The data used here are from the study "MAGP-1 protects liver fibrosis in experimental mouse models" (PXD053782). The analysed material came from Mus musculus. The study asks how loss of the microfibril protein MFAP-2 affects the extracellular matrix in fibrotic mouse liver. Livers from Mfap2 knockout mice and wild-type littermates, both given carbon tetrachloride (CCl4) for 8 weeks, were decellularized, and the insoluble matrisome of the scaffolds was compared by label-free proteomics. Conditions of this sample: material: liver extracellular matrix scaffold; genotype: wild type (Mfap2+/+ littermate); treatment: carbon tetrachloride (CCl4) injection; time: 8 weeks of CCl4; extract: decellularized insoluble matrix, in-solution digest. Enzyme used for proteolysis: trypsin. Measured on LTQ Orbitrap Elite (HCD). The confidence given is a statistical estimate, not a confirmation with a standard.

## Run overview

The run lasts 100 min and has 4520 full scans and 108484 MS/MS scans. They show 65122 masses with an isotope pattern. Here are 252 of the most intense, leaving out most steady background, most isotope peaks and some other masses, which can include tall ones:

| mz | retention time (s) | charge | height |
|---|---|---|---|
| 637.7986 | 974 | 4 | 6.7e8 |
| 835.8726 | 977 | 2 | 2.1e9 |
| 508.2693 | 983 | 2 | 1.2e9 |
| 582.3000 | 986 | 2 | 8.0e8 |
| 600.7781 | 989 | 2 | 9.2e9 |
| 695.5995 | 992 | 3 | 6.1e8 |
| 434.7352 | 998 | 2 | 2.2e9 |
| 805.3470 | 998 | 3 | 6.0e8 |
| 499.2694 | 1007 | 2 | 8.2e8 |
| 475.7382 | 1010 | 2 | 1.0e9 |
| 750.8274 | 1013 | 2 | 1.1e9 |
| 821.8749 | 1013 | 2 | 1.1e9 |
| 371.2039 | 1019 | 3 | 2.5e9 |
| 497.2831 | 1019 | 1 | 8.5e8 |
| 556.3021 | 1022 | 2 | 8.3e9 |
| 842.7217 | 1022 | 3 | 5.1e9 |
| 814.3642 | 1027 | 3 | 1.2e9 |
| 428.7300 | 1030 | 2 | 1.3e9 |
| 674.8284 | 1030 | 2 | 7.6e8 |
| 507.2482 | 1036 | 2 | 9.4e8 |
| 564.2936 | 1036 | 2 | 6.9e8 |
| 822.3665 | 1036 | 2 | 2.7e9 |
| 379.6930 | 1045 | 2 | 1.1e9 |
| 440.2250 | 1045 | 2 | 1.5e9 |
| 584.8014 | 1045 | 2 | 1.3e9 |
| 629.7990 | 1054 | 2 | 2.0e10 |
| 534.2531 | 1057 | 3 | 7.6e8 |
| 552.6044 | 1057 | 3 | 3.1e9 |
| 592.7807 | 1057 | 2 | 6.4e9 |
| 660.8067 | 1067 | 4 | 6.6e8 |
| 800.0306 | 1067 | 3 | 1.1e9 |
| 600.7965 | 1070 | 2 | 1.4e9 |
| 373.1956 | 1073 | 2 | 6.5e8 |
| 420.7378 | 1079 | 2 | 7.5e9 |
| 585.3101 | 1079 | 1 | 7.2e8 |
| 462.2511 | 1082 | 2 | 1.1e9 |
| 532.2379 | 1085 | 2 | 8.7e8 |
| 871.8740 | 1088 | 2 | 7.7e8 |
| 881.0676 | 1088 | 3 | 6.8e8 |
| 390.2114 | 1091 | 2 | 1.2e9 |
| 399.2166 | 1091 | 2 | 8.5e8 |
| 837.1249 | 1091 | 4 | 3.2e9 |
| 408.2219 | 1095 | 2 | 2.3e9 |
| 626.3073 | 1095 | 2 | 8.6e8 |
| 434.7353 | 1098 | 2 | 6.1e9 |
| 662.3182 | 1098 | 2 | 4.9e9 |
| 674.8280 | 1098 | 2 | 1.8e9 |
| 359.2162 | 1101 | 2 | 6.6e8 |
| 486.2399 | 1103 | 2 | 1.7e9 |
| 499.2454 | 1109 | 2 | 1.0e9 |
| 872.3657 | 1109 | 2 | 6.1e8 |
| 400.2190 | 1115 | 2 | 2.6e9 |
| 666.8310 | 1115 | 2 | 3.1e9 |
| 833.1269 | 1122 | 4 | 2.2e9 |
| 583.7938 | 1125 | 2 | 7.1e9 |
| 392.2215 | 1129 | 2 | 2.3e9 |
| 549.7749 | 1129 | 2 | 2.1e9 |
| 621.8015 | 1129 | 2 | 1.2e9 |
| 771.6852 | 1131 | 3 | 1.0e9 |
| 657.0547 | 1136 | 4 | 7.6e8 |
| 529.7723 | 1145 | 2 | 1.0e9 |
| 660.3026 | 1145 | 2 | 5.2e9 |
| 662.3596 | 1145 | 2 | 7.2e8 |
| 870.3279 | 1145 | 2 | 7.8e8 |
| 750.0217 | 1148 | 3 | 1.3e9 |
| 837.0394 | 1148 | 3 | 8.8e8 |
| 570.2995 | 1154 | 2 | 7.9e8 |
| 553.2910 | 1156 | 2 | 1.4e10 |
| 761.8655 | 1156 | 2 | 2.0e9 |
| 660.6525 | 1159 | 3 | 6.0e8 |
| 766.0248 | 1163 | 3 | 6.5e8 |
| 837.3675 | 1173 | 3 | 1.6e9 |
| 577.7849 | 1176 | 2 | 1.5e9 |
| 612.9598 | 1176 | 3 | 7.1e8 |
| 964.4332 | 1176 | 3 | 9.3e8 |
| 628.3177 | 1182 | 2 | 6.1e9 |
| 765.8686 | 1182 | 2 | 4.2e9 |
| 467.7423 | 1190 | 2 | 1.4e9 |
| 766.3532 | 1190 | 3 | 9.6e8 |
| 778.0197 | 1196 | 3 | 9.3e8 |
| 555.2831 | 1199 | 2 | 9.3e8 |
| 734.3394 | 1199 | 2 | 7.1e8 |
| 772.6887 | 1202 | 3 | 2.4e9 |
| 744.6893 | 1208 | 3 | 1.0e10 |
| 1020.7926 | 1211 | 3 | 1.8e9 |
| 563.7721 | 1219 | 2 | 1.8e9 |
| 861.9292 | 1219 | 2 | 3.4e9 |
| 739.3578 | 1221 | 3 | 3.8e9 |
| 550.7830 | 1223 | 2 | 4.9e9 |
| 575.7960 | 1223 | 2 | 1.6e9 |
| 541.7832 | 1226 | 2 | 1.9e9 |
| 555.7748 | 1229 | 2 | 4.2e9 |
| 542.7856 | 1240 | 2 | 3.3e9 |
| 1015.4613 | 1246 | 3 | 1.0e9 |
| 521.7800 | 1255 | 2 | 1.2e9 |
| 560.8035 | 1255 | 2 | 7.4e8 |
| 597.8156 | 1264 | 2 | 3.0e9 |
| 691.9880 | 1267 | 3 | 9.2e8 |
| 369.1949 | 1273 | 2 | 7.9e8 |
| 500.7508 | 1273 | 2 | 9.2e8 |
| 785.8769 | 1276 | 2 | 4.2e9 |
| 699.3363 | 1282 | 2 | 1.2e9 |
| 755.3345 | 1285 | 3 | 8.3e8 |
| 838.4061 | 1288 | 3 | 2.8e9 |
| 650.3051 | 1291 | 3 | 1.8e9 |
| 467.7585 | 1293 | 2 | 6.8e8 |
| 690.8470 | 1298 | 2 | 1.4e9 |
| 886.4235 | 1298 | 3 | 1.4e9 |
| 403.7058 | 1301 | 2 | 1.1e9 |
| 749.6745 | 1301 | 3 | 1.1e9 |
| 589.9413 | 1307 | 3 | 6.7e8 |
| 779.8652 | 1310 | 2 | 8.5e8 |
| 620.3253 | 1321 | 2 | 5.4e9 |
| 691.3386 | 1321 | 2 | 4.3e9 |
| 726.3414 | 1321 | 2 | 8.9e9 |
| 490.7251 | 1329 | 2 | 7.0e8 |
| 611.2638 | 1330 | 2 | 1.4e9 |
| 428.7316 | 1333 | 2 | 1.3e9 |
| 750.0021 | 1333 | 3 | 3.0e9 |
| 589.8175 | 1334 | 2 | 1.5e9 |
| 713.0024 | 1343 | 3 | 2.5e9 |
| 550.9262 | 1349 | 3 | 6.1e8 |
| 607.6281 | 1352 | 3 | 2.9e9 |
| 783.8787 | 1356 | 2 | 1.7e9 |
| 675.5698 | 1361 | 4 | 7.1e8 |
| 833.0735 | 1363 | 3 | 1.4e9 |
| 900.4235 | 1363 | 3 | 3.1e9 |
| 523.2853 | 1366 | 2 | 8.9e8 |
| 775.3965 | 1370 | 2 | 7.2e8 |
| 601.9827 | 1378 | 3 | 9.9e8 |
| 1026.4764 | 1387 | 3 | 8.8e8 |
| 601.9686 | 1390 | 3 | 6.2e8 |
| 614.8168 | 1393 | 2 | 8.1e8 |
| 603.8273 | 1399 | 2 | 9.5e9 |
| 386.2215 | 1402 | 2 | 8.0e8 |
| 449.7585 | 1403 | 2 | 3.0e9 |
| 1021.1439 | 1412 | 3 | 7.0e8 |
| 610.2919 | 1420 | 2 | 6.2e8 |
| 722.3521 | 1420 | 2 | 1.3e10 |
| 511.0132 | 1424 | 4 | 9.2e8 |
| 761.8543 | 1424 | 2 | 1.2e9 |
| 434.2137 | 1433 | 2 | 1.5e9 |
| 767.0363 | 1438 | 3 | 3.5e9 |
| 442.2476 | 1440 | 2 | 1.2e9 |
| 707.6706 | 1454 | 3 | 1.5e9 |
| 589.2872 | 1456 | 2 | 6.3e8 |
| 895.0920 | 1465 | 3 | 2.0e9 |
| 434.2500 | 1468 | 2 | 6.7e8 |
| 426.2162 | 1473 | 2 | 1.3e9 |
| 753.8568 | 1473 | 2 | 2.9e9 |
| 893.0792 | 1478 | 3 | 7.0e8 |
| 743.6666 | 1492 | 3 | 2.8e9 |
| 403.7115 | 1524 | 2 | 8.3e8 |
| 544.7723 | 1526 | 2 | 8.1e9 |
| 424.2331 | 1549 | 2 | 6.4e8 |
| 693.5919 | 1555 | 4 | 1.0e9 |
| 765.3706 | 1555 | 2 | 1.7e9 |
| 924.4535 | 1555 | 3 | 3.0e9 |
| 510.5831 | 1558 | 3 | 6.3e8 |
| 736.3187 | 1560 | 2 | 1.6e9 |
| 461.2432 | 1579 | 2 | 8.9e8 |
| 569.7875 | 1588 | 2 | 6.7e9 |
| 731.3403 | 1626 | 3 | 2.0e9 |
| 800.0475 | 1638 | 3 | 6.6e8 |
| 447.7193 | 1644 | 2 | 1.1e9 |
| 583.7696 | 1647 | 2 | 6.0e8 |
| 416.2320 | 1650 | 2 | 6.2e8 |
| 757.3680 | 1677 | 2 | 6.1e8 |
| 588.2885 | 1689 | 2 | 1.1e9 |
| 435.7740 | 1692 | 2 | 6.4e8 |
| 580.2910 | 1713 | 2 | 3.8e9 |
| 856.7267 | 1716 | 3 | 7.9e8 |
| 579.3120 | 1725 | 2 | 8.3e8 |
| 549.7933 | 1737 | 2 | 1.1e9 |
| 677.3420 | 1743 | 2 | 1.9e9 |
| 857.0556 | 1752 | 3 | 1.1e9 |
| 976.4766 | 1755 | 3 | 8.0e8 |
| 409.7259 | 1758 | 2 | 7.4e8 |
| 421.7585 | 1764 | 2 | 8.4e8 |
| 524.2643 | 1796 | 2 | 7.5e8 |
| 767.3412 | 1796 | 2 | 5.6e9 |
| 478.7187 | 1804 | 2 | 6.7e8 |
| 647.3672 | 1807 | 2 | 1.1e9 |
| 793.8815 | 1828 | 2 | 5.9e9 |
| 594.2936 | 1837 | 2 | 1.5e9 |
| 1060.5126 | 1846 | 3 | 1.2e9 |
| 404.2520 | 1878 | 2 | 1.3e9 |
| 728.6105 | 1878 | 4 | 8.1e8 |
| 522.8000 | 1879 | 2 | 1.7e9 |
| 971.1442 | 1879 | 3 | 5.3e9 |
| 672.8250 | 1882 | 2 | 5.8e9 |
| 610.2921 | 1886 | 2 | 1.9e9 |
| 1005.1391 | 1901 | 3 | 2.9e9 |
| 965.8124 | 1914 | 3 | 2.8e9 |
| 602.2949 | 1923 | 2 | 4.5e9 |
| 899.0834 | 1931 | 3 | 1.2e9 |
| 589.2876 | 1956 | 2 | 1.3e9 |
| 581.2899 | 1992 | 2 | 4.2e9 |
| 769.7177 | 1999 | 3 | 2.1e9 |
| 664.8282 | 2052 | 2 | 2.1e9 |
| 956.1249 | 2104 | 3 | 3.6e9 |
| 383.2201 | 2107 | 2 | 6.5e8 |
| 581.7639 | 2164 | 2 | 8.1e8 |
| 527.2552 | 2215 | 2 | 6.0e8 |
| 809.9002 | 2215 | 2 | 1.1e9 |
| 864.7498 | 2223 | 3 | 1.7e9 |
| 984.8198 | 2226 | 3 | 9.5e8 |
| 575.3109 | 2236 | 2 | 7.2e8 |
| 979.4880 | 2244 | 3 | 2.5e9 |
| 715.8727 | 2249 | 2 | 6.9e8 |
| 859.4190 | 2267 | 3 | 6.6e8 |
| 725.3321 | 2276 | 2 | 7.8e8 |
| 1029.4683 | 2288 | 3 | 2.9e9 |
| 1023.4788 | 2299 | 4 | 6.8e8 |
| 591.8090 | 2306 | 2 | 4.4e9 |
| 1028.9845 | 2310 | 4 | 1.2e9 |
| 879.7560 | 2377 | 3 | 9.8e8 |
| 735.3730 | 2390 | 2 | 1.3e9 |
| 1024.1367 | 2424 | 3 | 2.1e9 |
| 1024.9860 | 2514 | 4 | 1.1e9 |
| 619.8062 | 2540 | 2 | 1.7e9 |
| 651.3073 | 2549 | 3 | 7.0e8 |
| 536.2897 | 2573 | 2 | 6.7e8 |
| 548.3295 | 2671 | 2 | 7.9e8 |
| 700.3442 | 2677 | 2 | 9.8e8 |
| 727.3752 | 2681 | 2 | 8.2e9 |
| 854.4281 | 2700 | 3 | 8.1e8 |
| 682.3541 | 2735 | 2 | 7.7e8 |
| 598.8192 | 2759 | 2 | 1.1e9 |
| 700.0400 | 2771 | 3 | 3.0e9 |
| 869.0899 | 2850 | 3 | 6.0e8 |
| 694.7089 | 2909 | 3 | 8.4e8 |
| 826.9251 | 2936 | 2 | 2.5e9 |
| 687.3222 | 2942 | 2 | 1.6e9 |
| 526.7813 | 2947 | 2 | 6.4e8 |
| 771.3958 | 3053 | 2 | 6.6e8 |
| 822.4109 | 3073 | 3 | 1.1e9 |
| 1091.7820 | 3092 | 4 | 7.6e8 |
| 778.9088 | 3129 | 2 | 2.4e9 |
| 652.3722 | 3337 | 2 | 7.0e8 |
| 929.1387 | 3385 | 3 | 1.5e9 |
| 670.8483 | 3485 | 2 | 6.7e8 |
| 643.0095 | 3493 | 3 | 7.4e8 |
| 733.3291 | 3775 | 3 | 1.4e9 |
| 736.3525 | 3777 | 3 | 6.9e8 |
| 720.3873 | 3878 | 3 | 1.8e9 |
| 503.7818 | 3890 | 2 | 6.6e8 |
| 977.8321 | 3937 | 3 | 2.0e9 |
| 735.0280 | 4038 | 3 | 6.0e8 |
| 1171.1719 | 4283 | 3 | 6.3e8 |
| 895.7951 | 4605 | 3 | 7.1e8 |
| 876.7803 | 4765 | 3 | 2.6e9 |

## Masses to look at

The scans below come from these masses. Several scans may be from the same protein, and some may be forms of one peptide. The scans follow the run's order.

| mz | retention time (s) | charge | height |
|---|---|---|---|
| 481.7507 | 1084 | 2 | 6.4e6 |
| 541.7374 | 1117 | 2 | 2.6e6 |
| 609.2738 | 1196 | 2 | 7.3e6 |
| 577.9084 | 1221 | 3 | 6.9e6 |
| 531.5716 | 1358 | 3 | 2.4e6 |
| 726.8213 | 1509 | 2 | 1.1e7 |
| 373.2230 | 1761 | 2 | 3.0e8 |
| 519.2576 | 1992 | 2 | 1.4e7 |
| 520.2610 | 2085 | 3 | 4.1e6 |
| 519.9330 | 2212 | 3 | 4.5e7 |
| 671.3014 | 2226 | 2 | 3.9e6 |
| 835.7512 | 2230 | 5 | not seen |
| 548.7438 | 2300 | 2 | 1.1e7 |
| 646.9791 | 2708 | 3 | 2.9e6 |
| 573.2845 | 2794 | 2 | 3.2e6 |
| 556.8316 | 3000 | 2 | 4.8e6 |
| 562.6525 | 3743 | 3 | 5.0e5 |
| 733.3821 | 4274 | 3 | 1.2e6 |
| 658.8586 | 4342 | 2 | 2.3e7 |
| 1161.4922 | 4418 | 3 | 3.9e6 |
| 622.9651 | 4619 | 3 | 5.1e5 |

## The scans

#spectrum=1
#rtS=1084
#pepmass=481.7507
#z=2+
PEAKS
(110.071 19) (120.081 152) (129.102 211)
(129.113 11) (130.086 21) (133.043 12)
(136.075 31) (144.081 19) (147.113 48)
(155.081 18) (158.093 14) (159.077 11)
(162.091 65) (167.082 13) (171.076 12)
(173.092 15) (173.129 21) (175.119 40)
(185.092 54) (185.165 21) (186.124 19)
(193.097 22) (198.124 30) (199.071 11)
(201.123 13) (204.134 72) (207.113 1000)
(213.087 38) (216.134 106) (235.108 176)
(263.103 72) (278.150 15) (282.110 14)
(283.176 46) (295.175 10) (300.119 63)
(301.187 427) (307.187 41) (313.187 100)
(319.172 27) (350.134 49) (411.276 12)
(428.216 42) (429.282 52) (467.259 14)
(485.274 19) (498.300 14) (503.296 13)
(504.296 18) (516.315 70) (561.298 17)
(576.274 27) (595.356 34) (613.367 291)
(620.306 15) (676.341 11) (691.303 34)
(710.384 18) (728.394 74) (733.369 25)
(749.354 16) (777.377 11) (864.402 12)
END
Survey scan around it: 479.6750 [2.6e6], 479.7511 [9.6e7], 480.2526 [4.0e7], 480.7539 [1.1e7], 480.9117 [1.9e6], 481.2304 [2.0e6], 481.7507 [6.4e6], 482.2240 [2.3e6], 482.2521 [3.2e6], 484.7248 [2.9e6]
What each peak is: 147.113 is y1 +K, 204.134 is y2 +G, 301.187 is y3 +P, 429.282 is y4 +K, 516.315 is y5 +S, 613.367 is y6 +P, 307.187 is y6²⁺, 728.394 is y7 +D, 235.108 is b2 +SF, 350.134 is b3 +D, 129.102 is y1-H2O, 130.086 is y1-NH3, 186.124 is y2-H2O, 283.176 is y3-H2O, 498.300 is y5-H2O, 595.356 is y6-H2O, 710.384 is y7-H2O, 207.113 is a2, 155.081 is int PG, 167.082 is int PS-H2O, 185.092 is int PS, 198.124 is int SK-H2O, 213.087 is int DP, 216.134 is int SK, 263.103 is int FD, 282.110 is int DPS-H2O, 295.175 is int PSK-H2O, 300.119 is int DPS, 313.187 is int PSK, 428.216 is int DPSK, 467.259 is int PSKPG, 120.081 is immonium F
Sequence: SFDPSKPGK
Posterior probability: 99%
From: Serum paraoxonase/arylesterase 1 (Pon1, P52430)

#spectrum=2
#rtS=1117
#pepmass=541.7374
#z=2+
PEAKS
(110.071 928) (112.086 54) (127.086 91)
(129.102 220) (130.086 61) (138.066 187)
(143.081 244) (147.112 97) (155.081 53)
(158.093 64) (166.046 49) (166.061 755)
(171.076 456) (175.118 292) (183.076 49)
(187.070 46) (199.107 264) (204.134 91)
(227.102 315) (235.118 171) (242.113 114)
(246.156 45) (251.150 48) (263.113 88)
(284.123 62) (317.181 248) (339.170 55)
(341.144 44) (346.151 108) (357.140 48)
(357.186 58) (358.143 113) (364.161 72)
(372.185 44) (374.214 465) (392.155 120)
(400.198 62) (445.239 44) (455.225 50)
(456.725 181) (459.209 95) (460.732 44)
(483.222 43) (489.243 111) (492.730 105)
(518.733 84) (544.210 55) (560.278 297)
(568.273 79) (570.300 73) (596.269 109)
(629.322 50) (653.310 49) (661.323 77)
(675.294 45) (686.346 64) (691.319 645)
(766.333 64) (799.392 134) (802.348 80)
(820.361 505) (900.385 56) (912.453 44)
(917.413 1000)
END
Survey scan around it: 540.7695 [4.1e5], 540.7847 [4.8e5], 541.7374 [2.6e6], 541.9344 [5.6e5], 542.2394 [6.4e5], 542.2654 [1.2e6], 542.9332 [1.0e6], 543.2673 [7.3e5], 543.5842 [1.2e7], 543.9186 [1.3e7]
What each peak is: 175.118 is y1 +R, 246.156 is y2 +A, 374.214 is y3 +Q, 489.243 is y4 +D, 560.278 is y5 +A, 691.319 is y6 +M, 820.361 is y7 +E, 917.413 is y8 +P, 459.209 is y8²⁺, 166.061 is b1 +[+27.9949]-H, 263.113 is b2 +P, 392.155 is b3 +E, 158.093 is y1-NH3, 357.186 is y3-NH3, 802.348 is y7-H2O, 900.385 is y8-NH3, 138.066 is a1, 235.118 is a2, 364.161 is a3, 187.070 is int AD, 199.107 is int PE-CO, 227.102 is int PE, 358.143 is int PEM, 544.210 is int PEMAD, 110.071 is immonium H, 112.086 is immonium R-NH3
Sequence: [+27.9949]-HPEMADQAR
Posterior probability: 90%
From: Cytochrome P450 2D10 (Cyp2d10, P24456) (or a close relative)

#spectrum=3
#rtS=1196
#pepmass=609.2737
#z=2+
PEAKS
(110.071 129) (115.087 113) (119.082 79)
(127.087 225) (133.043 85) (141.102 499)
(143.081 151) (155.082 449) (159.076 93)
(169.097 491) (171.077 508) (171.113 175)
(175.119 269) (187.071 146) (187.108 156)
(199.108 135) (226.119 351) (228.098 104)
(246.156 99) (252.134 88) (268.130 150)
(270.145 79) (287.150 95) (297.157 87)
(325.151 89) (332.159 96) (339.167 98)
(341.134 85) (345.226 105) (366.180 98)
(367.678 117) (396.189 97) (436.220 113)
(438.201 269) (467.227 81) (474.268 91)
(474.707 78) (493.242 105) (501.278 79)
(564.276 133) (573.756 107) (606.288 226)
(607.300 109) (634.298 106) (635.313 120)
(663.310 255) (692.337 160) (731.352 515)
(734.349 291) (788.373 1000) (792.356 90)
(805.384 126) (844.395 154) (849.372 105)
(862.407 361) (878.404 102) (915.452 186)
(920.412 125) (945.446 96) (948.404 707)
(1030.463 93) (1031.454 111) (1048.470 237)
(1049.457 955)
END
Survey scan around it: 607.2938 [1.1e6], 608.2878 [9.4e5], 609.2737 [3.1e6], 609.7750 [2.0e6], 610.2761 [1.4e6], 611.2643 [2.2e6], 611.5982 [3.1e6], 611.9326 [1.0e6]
What each peak is: 175.119 is y1 +R, 246.156 is y2 +A, 345.226 is y3 +V, 474.268 is y4 +E, 634.298 is y5 +C[+57.0215], 731.352 is y6 +P, 366.180 is y6²⁺, 788.373 is y7 +G, 948.404 is y8 +C[+57.0215], 474.707 is y8²⁺, 1049.457 is y9 +T, 573.756 is y10²⁺ +P, 169.097 is b2 +AP, 270.145 is b3 +T, 252.134 is b3-H2O, 141.102 is a2, 127.087 is int GP-CO, 155.082 is int GP, 171.113 is int VA, 199.108 is int PT, 133.043 is immonium C(cam)
Sequence: APTC[+57.0215]GPC[+57.0215]EVAR
Posterior probability: 99%
From: von Willebrand factor (Vwf, Q8CIZ8)

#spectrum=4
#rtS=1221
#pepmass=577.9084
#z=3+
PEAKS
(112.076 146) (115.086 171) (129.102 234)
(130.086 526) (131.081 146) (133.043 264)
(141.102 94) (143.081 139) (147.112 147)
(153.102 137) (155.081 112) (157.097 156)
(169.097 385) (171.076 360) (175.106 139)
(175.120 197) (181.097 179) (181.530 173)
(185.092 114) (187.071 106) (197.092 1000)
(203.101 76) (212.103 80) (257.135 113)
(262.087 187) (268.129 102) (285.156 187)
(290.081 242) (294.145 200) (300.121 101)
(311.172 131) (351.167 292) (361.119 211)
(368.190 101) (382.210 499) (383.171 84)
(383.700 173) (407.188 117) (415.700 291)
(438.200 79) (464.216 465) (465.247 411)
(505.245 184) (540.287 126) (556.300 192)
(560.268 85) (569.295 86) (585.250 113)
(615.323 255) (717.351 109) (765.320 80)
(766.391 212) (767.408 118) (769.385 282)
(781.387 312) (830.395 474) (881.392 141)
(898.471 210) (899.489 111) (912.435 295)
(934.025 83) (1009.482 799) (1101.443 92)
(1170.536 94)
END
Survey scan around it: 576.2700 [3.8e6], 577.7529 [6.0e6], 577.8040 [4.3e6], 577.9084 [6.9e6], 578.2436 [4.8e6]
What each peak is: 147.112 is y1 +K, 781.387 is y6, 912.435 is y7 +M, 1009.482 is y8 +P, 505.245 is y8²⁺, 585.250 is y9²⁺ +C[+57.0215], 765.320 is y12²⁺ +C[+57.0215]EA, 203.101 is b2 +TT, 129.102 is y1-H2O, 130.086 is y1-NH3, 185.092 is b2-H2O, 175.106 is a2, 361.119 is int C[+57.0215]EA, 133.043 is immonium C(cam)
Sequence: TTC[+57.0215]EAC[+57.0215]PMGYREEK
Posterior probability: 90%
From: von Willebrand factor (Vwf, Q8CIZ8)

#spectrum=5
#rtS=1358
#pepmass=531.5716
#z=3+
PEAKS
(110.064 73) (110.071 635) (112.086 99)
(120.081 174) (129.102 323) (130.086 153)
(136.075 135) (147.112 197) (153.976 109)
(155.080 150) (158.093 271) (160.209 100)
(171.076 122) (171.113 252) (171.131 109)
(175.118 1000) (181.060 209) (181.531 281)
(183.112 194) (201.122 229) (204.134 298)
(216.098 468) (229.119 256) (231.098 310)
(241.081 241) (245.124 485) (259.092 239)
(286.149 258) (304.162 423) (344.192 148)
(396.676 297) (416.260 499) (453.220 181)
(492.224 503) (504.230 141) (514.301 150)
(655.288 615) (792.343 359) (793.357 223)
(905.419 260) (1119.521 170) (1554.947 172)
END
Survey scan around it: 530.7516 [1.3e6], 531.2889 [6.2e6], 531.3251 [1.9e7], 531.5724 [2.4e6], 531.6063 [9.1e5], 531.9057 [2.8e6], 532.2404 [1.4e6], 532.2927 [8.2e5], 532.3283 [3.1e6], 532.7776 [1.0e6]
What each peak is: 147.112 is y1 +K, 204.134 is y2 +G, 492.224 is y4 +C[+57.0215]Q, 655.288 is y5 +Y, 792.343 is y6 +H, 396.676 is y6²⁺, 905.419 is y7 +I, 453.220 is y7²⁺, 1119.521 is y9 +VD, 216.098 is b2 +SQ, 129.102 is y1-H2O, 130.086 is y1-NH3, 110.071 is immonium H, 136.075 is immonium Y
Sequence: SQEEVDIHYC[+57.0215]QGK
Posterior probability: 99%
From: von Willebrand factor (Vwf, Q8CIZ8)

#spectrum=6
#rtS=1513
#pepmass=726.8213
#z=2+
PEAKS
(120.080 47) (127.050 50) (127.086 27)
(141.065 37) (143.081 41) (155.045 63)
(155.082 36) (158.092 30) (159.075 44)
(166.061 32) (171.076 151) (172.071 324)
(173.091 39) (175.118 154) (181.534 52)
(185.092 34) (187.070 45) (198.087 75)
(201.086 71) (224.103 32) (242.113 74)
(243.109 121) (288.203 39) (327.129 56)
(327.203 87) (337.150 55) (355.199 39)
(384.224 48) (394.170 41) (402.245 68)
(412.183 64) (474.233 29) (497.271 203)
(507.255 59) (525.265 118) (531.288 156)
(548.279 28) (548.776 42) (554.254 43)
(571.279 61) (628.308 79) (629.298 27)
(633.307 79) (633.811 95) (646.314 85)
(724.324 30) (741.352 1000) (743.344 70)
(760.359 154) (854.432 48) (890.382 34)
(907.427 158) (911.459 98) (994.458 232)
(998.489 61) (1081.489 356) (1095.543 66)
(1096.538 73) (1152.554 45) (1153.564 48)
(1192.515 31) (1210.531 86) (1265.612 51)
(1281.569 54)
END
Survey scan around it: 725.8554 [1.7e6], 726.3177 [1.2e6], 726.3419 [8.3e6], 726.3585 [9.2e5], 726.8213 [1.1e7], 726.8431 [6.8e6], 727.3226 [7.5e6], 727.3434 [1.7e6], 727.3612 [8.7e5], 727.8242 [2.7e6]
What each peak is: 175.118 is y1 +R, 288.203 is y2 +L, 402.245 is y3 +N, 531.288 is y4 +E, 646.314 is y5 +D, 760.359 is y6 +N, 907.427 is y7 +F, 994.458 is y8 +S, 1081.489 is y9 +S, 1210.531 is y10 +E, 1281.569 is y11 +A, 172.071 is b2 +GN, 243.109 is b3 +A, 158.092 is y1-NH3, 628.308 is y5-H2O, 1192.515 is y10-H2O, 155.045 is b2-NH3, 120.080 is immonium F
Sequence: GNAESSFNDENLR
Posterior probability: 99%
From: Cytochrome P450 2D10 (Cyp2d10, P24456)

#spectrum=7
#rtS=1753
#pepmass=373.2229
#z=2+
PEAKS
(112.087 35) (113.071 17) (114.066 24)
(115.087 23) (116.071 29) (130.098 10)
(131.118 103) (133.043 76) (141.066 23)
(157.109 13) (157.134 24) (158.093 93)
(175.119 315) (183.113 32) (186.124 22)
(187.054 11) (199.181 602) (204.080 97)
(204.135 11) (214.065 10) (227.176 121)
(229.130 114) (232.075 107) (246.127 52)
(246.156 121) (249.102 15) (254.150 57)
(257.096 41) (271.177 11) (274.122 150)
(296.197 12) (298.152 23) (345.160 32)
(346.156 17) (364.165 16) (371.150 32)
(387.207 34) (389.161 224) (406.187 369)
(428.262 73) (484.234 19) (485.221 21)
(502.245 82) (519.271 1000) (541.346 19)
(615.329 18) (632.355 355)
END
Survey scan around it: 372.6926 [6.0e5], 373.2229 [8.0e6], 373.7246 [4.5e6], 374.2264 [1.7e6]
What each peak is: 175.119 is y1 +R, 246.156 is y2 +A, 519.271 is y5 +AAM, 632.355 is y6 +L, 227.176 is b2 +LL, 157.109 is y1-H2O, 158.093 is y1-NH3, 229.130 is y2-NH3, 502.245 is y5-NH3, 615.329 is y6-NH3, 199.181 is a2, 274.122 is int AAM, 345.160 is int AAMA, 387.207 is int LAAM, 112.087 is immonium R-NH3
Sequence: LLAAMAR
Posterior probability: 85%
From: Oxysterol-binding protein-related protein 1 (Osbpl1a, Q91XL9)

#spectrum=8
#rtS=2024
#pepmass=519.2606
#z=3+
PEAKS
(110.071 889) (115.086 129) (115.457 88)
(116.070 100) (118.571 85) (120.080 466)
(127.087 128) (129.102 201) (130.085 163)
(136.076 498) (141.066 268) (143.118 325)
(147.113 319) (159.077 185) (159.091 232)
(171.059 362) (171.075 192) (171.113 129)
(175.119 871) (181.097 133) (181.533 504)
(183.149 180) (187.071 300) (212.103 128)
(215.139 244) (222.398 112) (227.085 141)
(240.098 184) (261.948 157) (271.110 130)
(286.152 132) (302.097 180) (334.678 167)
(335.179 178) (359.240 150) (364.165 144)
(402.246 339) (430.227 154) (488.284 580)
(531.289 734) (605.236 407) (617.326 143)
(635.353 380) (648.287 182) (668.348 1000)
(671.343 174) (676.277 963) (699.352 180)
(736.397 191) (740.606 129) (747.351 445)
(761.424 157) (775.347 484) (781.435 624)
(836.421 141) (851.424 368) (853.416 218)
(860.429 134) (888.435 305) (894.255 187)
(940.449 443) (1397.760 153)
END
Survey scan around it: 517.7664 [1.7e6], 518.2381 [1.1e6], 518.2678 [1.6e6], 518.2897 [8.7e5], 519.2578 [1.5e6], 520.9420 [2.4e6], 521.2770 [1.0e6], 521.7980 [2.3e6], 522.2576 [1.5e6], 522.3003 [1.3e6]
What each peak is: 175.119 is y1 +R, 402.246 is y3 +VQ, 531.289 is y4 +E, 668.348 is y5 +H, 334.678 is y5²⁺, 781.435 is y6 +I, 605.236 is b5, 676.277 is b6 +A, 775.347 is b7 +V, 888.435 is b8 +I, 286.152 is y2-NH3, 181.097 is b2-CH4SO, 227.085 is b2-H2O, 648.287 is a6, 747.351 is a7, 860.429 is a8, 143.118 is int AV-CO, 171.113 is int AV, 110.071 is immonium H, 136.076 is immonium Y
Sequence: M[+15.9949]PYT[-18.0106]NAVIHEVQR
Posterior probability: 55%
Close rivals: MP[+15.9949]YT[-18.0106]NAVIHEVQR, 20%
The site of the modification is ambiguous.
From: Cytochrome P450 2D10 (Cyp2d10, P24456) (or a close relative), if the peptide is right

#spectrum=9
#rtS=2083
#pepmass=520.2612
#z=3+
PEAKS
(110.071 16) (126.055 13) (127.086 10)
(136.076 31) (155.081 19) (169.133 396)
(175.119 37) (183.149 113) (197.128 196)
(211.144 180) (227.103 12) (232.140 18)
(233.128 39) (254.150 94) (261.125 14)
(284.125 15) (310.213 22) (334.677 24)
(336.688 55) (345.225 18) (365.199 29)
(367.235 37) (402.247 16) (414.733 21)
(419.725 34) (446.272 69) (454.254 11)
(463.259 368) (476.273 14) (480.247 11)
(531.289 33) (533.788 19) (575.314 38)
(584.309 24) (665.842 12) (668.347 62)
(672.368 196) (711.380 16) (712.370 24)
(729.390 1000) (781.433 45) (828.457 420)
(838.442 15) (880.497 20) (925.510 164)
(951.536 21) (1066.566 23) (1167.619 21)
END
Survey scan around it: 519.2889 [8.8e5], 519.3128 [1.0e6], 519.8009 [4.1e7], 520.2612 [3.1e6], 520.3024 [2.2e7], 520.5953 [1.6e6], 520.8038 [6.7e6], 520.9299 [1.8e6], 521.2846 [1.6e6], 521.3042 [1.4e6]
What each peak is: 175.119 is y1 +R, 402.247 is y3 +VQ, 531.289 is y4 +E, 668.347 is y5 +H, 334.677 is y5²⁺, 781.433 is y6 +I, 880.497 is y7 +V, 951.536 is y8 +A, 476.273 is y8²⁺, 1066.566 is y9 +N[+0.9840], 533.788 is y9²⁺, 1167.619 is y10 +T, 584.309 is y10²⁺, 665.842 is y11²⁺ +Y, 110.071 is immonium H, 136.076 is immonium Y
Sequence: MPYTN[+0.9840]AVIHEVQR
Posterior probability: 90%
From: Cytochrome P450 2D10 (Cyp2d10, P24456) (or a close relative)

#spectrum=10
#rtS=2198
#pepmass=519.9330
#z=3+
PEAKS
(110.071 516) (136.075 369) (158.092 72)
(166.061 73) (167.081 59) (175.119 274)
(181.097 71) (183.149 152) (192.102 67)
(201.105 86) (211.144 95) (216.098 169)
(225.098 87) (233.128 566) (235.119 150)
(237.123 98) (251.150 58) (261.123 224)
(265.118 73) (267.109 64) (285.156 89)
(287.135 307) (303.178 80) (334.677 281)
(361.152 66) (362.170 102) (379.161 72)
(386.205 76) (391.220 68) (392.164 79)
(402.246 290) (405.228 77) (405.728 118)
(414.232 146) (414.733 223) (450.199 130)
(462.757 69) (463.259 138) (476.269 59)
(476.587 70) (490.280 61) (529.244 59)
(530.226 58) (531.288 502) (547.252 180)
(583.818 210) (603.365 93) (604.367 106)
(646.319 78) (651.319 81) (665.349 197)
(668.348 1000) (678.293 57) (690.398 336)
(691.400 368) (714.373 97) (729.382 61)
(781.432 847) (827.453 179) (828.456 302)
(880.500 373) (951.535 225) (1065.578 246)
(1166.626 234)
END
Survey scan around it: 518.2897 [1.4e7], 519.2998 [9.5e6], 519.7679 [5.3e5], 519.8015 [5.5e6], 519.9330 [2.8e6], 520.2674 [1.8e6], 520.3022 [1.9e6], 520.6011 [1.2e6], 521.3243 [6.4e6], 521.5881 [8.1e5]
Relative to scan 9, the neutral mass is about 0.98 Da lighter. The peaks in common include scan 9's y3, y4, y5, y5²⁺, y6, y7, y8 and y8²⁺. Moved by the same mass, divided by the ion's charge: that scan's y9 to 1065.578, y10 to 1166.626, y10²⁺ to 583.818, y11²⁺ to 665.349.
What each peak is: 175.119 is y1 +R, 303.178 is y2 +Q, 402.246 is y3 +V, 531.288 is y4 +E, 668.348 is y5 +H, 334.677 is y5²⁺, 781.432 is y6 +I, 391.220 is y6²⁺, 880.500 is y7 +V, 951.535 is y8 +A, 476.269 is y8²⁺, 1065.578 is y9 +N, 1166.626 is y10 +T, 583.818 is y10²⁺, 665.349 is y11²⁺ +Y, 392.164 is b3 +MPY, 678.293 is b6 +TNA, 158.092 is y1-NH3, 651.319 is y5-NH3, 201.105 is a2, 216.098 is int TN, 233.128 is int PY-CO, 237.123 is int YT-CO, 251.150 is int IH, 261.123 is int PY, 265.118 is int YT, 267.109 is int HE, 285.156 is int NAV, 287.135 is int TNA, 361.152 is int YTN-H2O, 362.170 is int PYT, 379.161 is int YTN, 386.205 is int TNAV, 450.199 is int YTNA, 547.252 is int PYTNA, 646.319 is int PYTNAV, 110.071 is immonium H, 136.075 is immonium Y
Sequence: MPYTNAVIHEVQR
Posterior probability: 99%
From: Cytochrome P450 2D10 (Cyp2d10, P24456) (or a close relative)
Further peaks fit a co-eluting peptide: LPHSLAMIR (2+, m/z 519.30): 211.144 is b2, 490.280 is y4, 603.365 is y5, 690.398 is y6, 827.453 is y7

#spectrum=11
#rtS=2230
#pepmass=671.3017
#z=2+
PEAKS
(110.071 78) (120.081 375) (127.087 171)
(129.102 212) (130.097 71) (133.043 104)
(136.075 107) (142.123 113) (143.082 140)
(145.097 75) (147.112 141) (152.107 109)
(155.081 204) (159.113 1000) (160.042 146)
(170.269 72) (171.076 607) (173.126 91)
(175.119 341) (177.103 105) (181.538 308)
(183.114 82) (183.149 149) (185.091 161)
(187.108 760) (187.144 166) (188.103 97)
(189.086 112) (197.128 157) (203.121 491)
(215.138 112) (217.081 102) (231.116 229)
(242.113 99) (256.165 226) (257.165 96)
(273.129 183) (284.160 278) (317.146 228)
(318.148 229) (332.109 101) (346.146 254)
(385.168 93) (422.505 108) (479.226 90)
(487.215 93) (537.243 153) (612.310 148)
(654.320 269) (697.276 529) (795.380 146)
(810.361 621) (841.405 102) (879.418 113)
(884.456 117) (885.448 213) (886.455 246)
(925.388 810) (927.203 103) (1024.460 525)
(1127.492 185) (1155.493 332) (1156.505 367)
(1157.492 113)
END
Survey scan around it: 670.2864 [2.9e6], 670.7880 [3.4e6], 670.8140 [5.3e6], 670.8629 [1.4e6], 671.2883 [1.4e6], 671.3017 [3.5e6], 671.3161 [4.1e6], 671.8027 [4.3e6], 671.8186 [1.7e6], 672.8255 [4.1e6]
What each peak is: 175.119 is y1 +R, 537.243 is y4 +TTC[+57.0215], 697.276 is y5 +C[+57.0215], 810.361 is y6 +L, 925.388 is y7 +D, 1024.460 is y8 +V, 1155.493 is y9 +M, 187.108 is b2 +SV, 318.148 is b3 +M, 159.113 is a2, 346.146 is int MVD, 133.043 is immonium C(cam), 1156.505 is y9 iso1
Sequence: SVMVDLC[+57.0215]TTC[+57.0215]R
Posterior probability: 99%
From: von Willebrand factor (Vwf, Q8CIZ8)

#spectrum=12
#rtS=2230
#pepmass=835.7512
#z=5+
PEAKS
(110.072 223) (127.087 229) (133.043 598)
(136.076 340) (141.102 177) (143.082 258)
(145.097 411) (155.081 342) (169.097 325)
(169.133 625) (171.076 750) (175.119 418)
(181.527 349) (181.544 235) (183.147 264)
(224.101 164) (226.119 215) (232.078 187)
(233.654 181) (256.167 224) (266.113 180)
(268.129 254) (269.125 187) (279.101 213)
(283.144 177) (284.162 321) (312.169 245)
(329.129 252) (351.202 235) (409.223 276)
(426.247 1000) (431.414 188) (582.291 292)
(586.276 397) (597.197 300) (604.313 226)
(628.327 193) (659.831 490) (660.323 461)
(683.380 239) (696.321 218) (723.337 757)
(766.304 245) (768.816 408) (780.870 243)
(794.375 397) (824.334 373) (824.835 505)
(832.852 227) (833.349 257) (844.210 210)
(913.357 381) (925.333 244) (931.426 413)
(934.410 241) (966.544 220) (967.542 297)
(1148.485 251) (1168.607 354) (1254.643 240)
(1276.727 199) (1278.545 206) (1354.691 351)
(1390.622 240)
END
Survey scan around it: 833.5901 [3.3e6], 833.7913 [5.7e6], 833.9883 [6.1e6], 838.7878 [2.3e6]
What each peak is: 175.119 is y1 +R, 426.247 is y4 +PPG, 586.276 is y5 +C[+57.0215], 723.337 is y6 +H, 794.375 is y7 +A, 931.426 is y8 +H, 1148.485 is y10 +GC[+57.0215], 768.816 is y13²⁺ +C[+57.0215]VE, 832.852 is y14²⁺ +Q, 279.101 is b2 +YN[+0.9840], 597.197 is b5 +SC[+57.0215]A, 925.333 is b8 +PAC[+57.0215], 824.334 is b14²⁺, 312.169 is y3-NH3, 409.223 is y4-NH3, 329.129 is int C[+57.0215]AP, 110.072 is immonium H, 133.043 is immonium C(cam), 136.076 is immonium Y, 824.835 is b14²⁺ iso1, 833.349 is y14²⁺ iso1
Sequence: YN[+0.9840]SC[+57.0215]APAC[+57.0215]PVTC[+57.0215]QHPEPLAC[+57.0215]PVQC[+57.0215]VEGC[+57.0215]HAHC[+57.0215]PPGR
Posterior probability: 85%
From: von Willebrand factor (Vwf, Q8CIZ8)

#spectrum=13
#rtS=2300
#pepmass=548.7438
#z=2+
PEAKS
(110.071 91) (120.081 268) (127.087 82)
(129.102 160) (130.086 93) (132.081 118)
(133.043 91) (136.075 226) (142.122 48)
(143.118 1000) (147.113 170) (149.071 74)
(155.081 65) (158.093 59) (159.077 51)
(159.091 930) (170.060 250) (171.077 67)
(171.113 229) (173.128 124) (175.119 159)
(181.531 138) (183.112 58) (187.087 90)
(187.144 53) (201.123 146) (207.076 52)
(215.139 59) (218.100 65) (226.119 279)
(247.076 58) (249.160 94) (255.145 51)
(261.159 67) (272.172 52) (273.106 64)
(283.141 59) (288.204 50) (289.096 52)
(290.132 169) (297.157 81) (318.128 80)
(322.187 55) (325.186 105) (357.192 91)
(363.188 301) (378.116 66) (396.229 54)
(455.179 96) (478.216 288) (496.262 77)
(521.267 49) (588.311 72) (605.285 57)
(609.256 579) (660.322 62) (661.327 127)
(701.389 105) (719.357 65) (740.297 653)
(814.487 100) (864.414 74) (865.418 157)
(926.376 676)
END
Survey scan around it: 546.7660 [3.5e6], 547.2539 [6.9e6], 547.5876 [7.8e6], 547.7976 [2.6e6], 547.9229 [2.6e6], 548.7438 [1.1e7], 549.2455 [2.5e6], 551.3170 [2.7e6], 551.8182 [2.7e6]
What each peak is: 147.113 is y1 +K, 363.188 is y3 +SE, 478.216 is y4 +D, 609.256 is y5 +M, 740.297 is y6 +M, 926.376 is y7 +W, 171.113 is b2 +AV, 357.192 is b3 +W, 129.102 is y1-H2O, 130.086 is y1-NH3, 455.179 is y7-NH3²⁺, 143.118 is a2, 247.076 is int MD, 290.132 is int WM-CO, 318.128 is int WM, 378.116 is int MMD, 159.091 is immonium W
Sequence: AVWMMDSEK
Posterior probability: 99%
From: E3 ubiquitin-protein ligase NEDD4 (Nedd4, P46935)

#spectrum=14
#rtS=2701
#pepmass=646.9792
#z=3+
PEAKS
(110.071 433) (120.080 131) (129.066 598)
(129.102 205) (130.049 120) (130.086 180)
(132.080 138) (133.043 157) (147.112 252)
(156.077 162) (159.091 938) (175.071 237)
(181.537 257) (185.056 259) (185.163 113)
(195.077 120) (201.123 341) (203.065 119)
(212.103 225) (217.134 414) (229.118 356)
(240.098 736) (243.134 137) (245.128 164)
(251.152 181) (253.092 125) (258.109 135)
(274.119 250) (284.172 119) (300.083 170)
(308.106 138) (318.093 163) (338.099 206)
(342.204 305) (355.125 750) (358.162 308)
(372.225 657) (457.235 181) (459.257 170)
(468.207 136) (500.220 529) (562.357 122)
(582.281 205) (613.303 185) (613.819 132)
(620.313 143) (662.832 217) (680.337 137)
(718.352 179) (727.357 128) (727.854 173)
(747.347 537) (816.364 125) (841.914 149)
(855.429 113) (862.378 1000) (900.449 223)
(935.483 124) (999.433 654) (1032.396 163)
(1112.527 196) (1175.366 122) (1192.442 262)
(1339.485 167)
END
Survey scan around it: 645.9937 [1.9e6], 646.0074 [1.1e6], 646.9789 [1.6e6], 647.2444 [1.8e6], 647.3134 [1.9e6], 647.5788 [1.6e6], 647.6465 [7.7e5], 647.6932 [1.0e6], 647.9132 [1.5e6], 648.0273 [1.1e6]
What each peak is: 147.112 is y1 +K, 372.225 is y4 +PGA, 459.257 is y5 +S, 747.347 is y8 +GAC[+57.0215], 862.378 is y9 +N[+0.9840], 999.433 is y10 +H, 500.220 is y10²⁺, 1112.527 is y11 +L, 613.303 is y12²⁺ +L, 662.832 is y13²⁺ +V, 727.357 is y14²⁺ +E, 258.109 is b2 +EQ, 129.102 is y1-H2O, 130.086 is y1-NH3, 201.123 is y2-NH3, 718.352 is y14-H2O²⁺, 240.098 is b2-H2O, 355.125 is b3-H2O, 468.207 is b4-H2O, 129.066 is int GA, 229.118 is int DL, 243.134 is int LE, 251.152 is int LH, 253.092 is int HN[+0.9840], 342.204 is int LEV, 358.162 is int DLE, 110.071 is immonium H, 133.043 is immonium C(cam), 727.854 is y14²⁺ iso1
Sequence: EQDLEVLLHN[+0.9840]GAC[+57.0215]SPGAK
Posterior probability: 99%
From: von Willebrand factor (Vwf, Q8CIZ8)

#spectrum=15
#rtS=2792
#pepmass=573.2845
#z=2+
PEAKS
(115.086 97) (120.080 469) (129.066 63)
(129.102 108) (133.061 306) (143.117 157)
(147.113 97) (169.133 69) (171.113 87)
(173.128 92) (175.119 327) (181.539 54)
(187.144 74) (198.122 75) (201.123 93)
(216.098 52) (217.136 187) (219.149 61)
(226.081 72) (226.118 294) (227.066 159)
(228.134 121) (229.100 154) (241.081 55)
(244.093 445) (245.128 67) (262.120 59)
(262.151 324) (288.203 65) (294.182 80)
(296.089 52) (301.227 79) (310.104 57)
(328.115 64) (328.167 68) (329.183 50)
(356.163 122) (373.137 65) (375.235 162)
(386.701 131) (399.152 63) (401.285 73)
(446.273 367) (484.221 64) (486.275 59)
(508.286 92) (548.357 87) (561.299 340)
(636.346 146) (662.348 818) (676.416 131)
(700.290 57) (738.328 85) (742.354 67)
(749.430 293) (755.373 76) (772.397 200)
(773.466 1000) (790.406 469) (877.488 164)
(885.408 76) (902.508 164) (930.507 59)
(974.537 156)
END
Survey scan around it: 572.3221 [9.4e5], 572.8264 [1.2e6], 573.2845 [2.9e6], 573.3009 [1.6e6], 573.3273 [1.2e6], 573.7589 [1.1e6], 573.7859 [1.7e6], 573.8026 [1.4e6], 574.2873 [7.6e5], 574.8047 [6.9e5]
What each peak is: 175.119 is y1 +R, 262.151 is y2 +S, 375.235 is y3 +I, 446.273 is y4 +A, 561.299 is y5 +D, 662.348 is y6 +T, 790.406 is y7 +Q, 356.163 is b3 +C[+39.9949]IV, 484.221 is b4 +Q, 700.290 is b6 +TD, 245.128 is y2-NH3, 772.397 is y7-H2O, 386.701 is y7-H2O²⁺, 229.100 is a2, 328.167 is a3, 329.183 is int VQT
Sequence: C[+39.9949]IVQTDAISR
Posterior probability: 70%
From: von Willebrand factor (Vwf, Q8CIZ8), if the peptide is right

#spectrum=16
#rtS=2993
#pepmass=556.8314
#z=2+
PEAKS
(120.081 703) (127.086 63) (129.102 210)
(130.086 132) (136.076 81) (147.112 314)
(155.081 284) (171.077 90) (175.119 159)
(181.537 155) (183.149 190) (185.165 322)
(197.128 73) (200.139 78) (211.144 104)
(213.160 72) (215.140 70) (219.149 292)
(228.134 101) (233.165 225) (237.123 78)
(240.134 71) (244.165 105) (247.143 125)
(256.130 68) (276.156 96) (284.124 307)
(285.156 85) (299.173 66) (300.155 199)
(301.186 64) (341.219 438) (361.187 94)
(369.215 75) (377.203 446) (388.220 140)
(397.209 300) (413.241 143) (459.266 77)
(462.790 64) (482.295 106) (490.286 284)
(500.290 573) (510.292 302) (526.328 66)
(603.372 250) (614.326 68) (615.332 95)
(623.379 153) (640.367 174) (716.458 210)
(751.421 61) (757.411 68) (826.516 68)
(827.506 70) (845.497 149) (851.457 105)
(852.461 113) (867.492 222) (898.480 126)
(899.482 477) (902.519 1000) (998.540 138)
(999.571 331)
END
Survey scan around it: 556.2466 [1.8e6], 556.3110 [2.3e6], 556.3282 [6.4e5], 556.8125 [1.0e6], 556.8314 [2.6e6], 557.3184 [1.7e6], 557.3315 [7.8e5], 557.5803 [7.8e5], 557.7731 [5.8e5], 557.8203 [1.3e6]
What each peak is: 147.112 is y1 +K, 276.156 is y2 +E, 377.203 is y3 +T, 490.286 is y4 +I, 603.372 is y5 +L, 716.458 is y6 +L, 845.497 is y7 +E, 902.519 is y8 +G, 999.571 is y9 +P, 500.290 is y9²⁺, 211.144 is b2 +LP, 397.209 is b4 +GE, 510.292 is b5 +L, 623.379 is b6 +L, 129.102 is y1-H2O, 130.086 is y1-NH3, 183.149 is a2, 369.215 is a4, 482.295 is a5, 127.086 is int PG-CO, 155.081 is int PG, 197.128 is int IT-H2O, 215.140 is int IT, 284.124 is int PGE, 300.155 is int GEL, 413.241 is int GELL
Sequence: LPGELLITEK
Posterior probability: 99%
From: Myotubularin (Mtm1, Q9Z2C5)
Further peaks fit a co-eluting peptide: FVNLGIEPPK (2+, m/z 557.32): 244.165 is y2, 247.143 is b2, 341.219 is y3, 361.187 is b3, 640.367 is y6, 867.492 is y8

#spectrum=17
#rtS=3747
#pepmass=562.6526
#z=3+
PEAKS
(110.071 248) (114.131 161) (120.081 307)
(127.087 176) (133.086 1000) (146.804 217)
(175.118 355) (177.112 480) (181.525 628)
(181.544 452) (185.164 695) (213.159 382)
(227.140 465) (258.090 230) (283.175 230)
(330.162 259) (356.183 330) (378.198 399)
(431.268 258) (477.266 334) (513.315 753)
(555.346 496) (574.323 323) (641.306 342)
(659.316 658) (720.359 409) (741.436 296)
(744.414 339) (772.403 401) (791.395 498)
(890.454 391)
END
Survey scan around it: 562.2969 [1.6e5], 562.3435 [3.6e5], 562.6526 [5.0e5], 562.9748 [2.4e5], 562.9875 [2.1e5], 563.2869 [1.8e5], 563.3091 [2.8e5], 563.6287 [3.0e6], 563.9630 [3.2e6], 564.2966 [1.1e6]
What each peak is: 378.198 is y4, 477.266 is y5 +V, 720.359 is y7 +DQ, 791.395 is y8 +A, 890.454 is y9 +V, 213.159 is b2 +LV, 555.346 is b6, 185.164 is a2
Sequence: LVLTGAIQVADQVSSGK
Posterior probability: 90%
From: Myotubularin (Mtm1, Q9Z2C5)

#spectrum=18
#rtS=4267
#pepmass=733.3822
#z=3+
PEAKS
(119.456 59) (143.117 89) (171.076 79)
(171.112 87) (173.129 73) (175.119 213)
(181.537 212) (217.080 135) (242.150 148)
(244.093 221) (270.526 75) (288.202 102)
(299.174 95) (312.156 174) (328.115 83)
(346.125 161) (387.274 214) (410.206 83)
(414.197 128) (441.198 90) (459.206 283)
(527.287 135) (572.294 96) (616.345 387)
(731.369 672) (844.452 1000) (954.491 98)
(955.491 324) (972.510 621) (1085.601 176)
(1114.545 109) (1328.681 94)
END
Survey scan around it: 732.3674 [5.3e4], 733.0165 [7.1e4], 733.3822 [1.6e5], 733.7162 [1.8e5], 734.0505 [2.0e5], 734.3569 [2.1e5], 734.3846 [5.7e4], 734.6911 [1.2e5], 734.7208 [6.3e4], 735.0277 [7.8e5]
What each peak is: 175.119 is y1 +R, 288.202 is y2 +L, 387.274 is y3 +V, 616.345 is y5 +ND, 731.369 is y6 +D, 844.452 is y7 +L, 972.510 is y8 +Q, 1085.601 is y9 +L, 1328.681 is y11 +DQ, 459.206 is b4, 572.294 is b5 +L, 954.491 is y8-H2O, 955.491 is y8-NH3, 312.156 is b3-H2O, 441.198 is b4-H2O, 173.129 is a2, 143.117 is int GL-CO, 171.112 is int GL, 217.080 is int SE, 242.150 is int LQ, 244.093 is int DQ, 299.174 is int LQG, 328.115 is int SEE-H2O, 346.125 is int SEE, 414.197 is int QGLD
Sequence: LSEELQGLDQLQLDNDVLR
Posterior probability: 99%
From: Upstream stimulatory factor 1 (Usf1, Q61069)

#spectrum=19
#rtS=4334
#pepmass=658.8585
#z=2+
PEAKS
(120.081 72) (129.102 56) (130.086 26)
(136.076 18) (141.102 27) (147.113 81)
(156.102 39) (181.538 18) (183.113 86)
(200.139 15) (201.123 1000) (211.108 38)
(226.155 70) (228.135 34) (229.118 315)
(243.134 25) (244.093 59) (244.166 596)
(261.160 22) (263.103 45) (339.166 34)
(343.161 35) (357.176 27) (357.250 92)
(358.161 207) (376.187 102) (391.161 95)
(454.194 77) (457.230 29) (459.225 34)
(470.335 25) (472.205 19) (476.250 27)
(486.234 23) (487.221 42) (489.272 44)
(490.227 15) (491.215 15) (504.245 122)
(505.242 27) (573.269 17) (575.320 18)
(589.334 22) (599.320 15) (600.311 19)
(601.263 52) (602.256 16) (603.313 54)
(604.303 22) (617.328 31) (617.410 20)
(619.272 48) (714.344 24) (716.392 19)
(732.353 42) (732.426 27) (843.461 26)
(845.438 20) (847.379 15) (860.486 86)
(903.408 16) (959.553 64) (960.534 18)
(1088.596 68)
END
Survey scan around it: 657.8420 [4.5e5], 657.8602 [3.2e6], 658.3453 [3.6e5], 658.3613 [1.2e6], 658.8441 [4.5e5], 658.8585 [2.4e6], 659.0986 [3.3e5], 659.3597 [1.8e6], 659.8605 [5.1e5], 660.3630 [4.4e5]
What each peak is: 147.113 is y1 +K, 244.166 is y2 +P, 357.250 is y3 +I, 470.335 is y4 +L, 617.410 is y5 +F, 732.426 is y6 +D, 860.486 is y7 +Q, 959.553 is y8 +V, 1088.596 is y9 +E, 229.118 is b2 +DI, 358.161 is b3 +E, 457.230 is b4 +V, 847.379 is b7 +QDF, 129.102 is y1-H2O, 130.086 is y1-NH3, 226.155 is y2-H2O, 843.461 is y7-NH3, 211.108 is b2-H2O, 201.123 is a2, 200.139 is int VQ-CO, 228.135 is int VQ, 243.134 is int IE, 244.093 is int QD, 261.160 is int FL, 263.103 is int DF, 339.166 is int EVQ-H2O, 343.161 is int VQD, 357.176 is int EVQ, 376.187 is int DFL, 391.161 is int QDF, 472.205 is int EVQD, 489.272 is int DFLI, 490.227 is int VQDF, 504.245 is int QDFL, 120.081 is immonium F
Sequence: DIEVQDFLIPK
Posterior probability: 99%
From: Cytochrome P450 2D10 (Cyp2d10, P24456) (or a close relative)

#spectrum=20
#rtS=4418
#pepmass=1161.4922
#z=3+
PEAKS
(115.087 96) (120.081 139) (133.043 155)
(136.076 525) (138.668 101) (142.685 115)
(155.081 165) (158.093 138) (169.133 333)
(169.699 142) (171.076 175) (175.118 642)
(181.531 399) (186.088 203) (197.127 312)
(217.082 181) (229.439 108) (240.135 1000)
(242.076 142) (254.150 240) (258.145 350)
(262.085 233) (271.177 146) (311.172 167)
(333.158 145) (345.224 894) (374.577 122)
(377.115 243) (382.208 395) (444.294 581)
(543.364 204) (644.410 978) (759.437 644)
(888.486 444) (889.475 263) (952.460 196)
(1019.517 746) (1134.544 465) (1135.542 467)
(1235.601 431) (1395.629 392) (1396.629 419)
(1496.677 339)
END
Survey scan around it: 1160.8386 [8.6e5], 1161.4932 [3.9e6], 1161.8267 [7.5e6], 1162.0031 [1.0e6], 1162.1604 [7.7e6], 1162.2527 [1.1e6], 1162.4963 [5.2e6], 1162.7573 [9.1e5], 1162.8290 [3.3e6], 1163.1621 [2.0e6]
What each peak is: 175.118 is y1 +R, 345.224 is y3 +GL, 444.294 is y4 +V, 543.364 is y5 +V, 644.410 is y6 +T, 759.437 is y7 +D, 888.486 is y8 +E, 1019.517 is y9 +M, 1134.544 is y10 +D, 1235.601 is y11 +T, 1395.629 is y12 +C[+57.0215], 1496.677 is y13 +T, 258.145 is b3 +GTV, 1135.542 is b10, 158.093 is y1-NH3, 271.177 is y2-NH3, 240.135 is b3-H2O, 169.133 is int PV-CO, 186.088 is int GQ, 197.127 is int PV, 217.082 is int DT, 254.150 is int PVG, 262.085 is int TC[+57.0215], 333.158 is int GQF, 377.115 is int C[+57.0215]DT, 382.208 is int PVGQ, 120.081 is immonium F, 133.043 is immonium C(cam), 136.076 is immonium Y, 1396.629 is y12 iso1
Sequence: GTVYPVGQFWEEGC[+57.0215]DTC[+57.0215]TC[+57.0215]TDMEDTVVGLR
Posterior probability: 90%
From: von Willebrand factor (Vwf, Q8CIZ8)

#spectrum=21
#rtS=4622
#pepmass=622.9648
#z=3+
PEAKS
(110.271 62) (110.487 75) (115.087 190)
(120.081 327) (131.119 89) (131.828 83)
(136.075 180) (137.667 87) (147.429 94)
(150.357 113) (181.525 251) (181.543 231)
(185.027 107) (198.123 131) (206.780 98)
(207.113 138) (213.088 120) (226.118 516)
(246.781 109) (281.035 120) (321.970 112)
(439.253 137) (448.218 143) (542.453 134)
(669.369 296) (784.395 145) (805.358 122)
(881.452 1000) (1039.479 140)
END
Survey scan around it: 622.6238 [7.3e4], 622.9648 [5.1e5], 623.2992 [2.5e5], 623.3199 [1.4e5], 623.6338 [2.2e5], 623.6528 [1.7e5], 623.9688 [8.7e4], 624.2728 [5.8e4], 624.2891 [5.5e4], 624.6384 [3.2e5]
What each peak is: 448.218 is y3 +WDK, 805.358 is y6 +DEL, 1039.479 is y8 +SF, 439.253 is b4, 120.081 is immonium F, 136.075 is immonium Y
Sequence: LDLPPYESFDELWDK
Posterior probability: 90%
From: E3 ubiquitin-protein ligase NEDD4 (Nedd4, P46935)

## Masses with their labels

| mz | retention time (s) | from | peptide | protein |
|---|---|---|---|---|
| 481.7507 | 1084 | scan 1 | SFDPSKPGK | Pon1 |
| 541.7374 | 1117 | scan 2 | [+27.9949]-HPEMADQAR | Cyp2d10 (or a close relative) |
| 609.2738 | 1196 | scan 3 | APTC[+57.0215]GPC[+57.0215]EVAR | Vwf |
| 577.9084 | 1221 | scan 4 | TTC[+57.0215]EAC[+57.0215]PMGYREEK | Vwf |
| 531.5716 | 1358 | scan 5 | SQEEVDIHYC[+57.0215]QGK | Vwf |
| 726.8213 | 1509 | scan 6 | GNAESSFNDENLR | Cyp2d10 |
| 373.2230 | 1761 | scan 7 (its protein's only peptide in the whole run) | LLAAMAR | Osbpl1a (rests on one peptide) |
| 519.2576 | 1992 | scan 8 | M[+15.9949]PYT[-18.0106]NAVIHEVQR (uncertain) | Cyp2d10 (or a close relative), if the peptide is right |
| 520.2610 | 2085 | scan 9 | MPYTN[+0.9840]AVIHEVQR | Cyp2d10 (or a close relative) |
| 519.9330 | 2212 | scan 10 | MPYTNAVIHEVQR | Cyp2d10 (or a close relative) |
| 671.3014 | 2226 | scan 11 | SVMVDLC[+57.0215]TTC[+57.0215]R | Vwf |
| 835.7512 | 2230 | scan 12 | YN[+0.9840]SC[+57.0215]APAC[+57.0215]PVTC[+57.0215]QHPEPLAC[+57.0215]PVQC[+57.0215]VEGC[+57.0215]HAHC[+57.0215]PPGR | Vwf |
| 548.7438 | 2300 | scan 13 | AVWMMDSEK | Nedd4 |
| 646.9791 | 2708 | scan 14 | EQDLEVLLHN[+0.9840]GAC[+57.0215]SPGAK | Vwf |
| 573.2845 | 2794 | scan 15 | C[+39.9949]IVQTDAISR (uncertain) | Vwf, if the peptide is right |
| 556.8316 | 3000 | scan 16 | LPGELLITEK | Mtm1 |
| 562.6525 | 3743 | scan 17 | LVLTGAIQVADQVSSGK | Mtm1 |
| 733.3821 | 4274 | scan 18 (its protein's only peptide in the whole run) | LSEELQGLDQLQLDNDVLR | Usf1 (rests on one peptide) |
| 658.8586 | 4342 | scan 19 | DIEVQDFLIPK | Cyp2d10 (or a close relative) |
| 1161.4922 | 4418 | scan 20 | GTVYPVGQFWEEGC[+57.0215]DTC[+57.0215]TC[+57.0215]TDMEDTVVGLR | Vwf |
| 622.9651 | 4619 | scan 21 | LDLPPYESFDELWDK | Nedd4 |

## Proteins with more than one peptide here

- Scans 2, 6, 9, 10 and 19: 4 peptides of Cytochrome P450 2D10 (Cyp2d10, P24456). These scans cover residues 287-299, 347-368 and 384-394 of its 504 residues. 3 of the peptides could also come from a close relative. Scan 8 may belong here too.
- Scans 3, 4, 5, 11, 12, 14 and 20: 7 peptides of von Willebrand factor (Vwf, Q8CIZ8). These scans cover residues 1146-1181, 1981-1998, 2301-2311, 2435-2464, 2594-2604, 2622-2635 and 2741-2753 of its 2813 residues. Scan 15 may belong here too.
- Scans 13 and 21: 2 peptides of E3 ubiquitin-protein ligase NEDD4 (Nedd4, P46935). These scans cover residues 798-806 and 858-872 of its 887 residues.
- Scans 16 and 17: 2 peptides of Myotubularin (Mtm1, Q9Z2C5). These scans cover residues 38-47 and 352-368 of its 603 residues.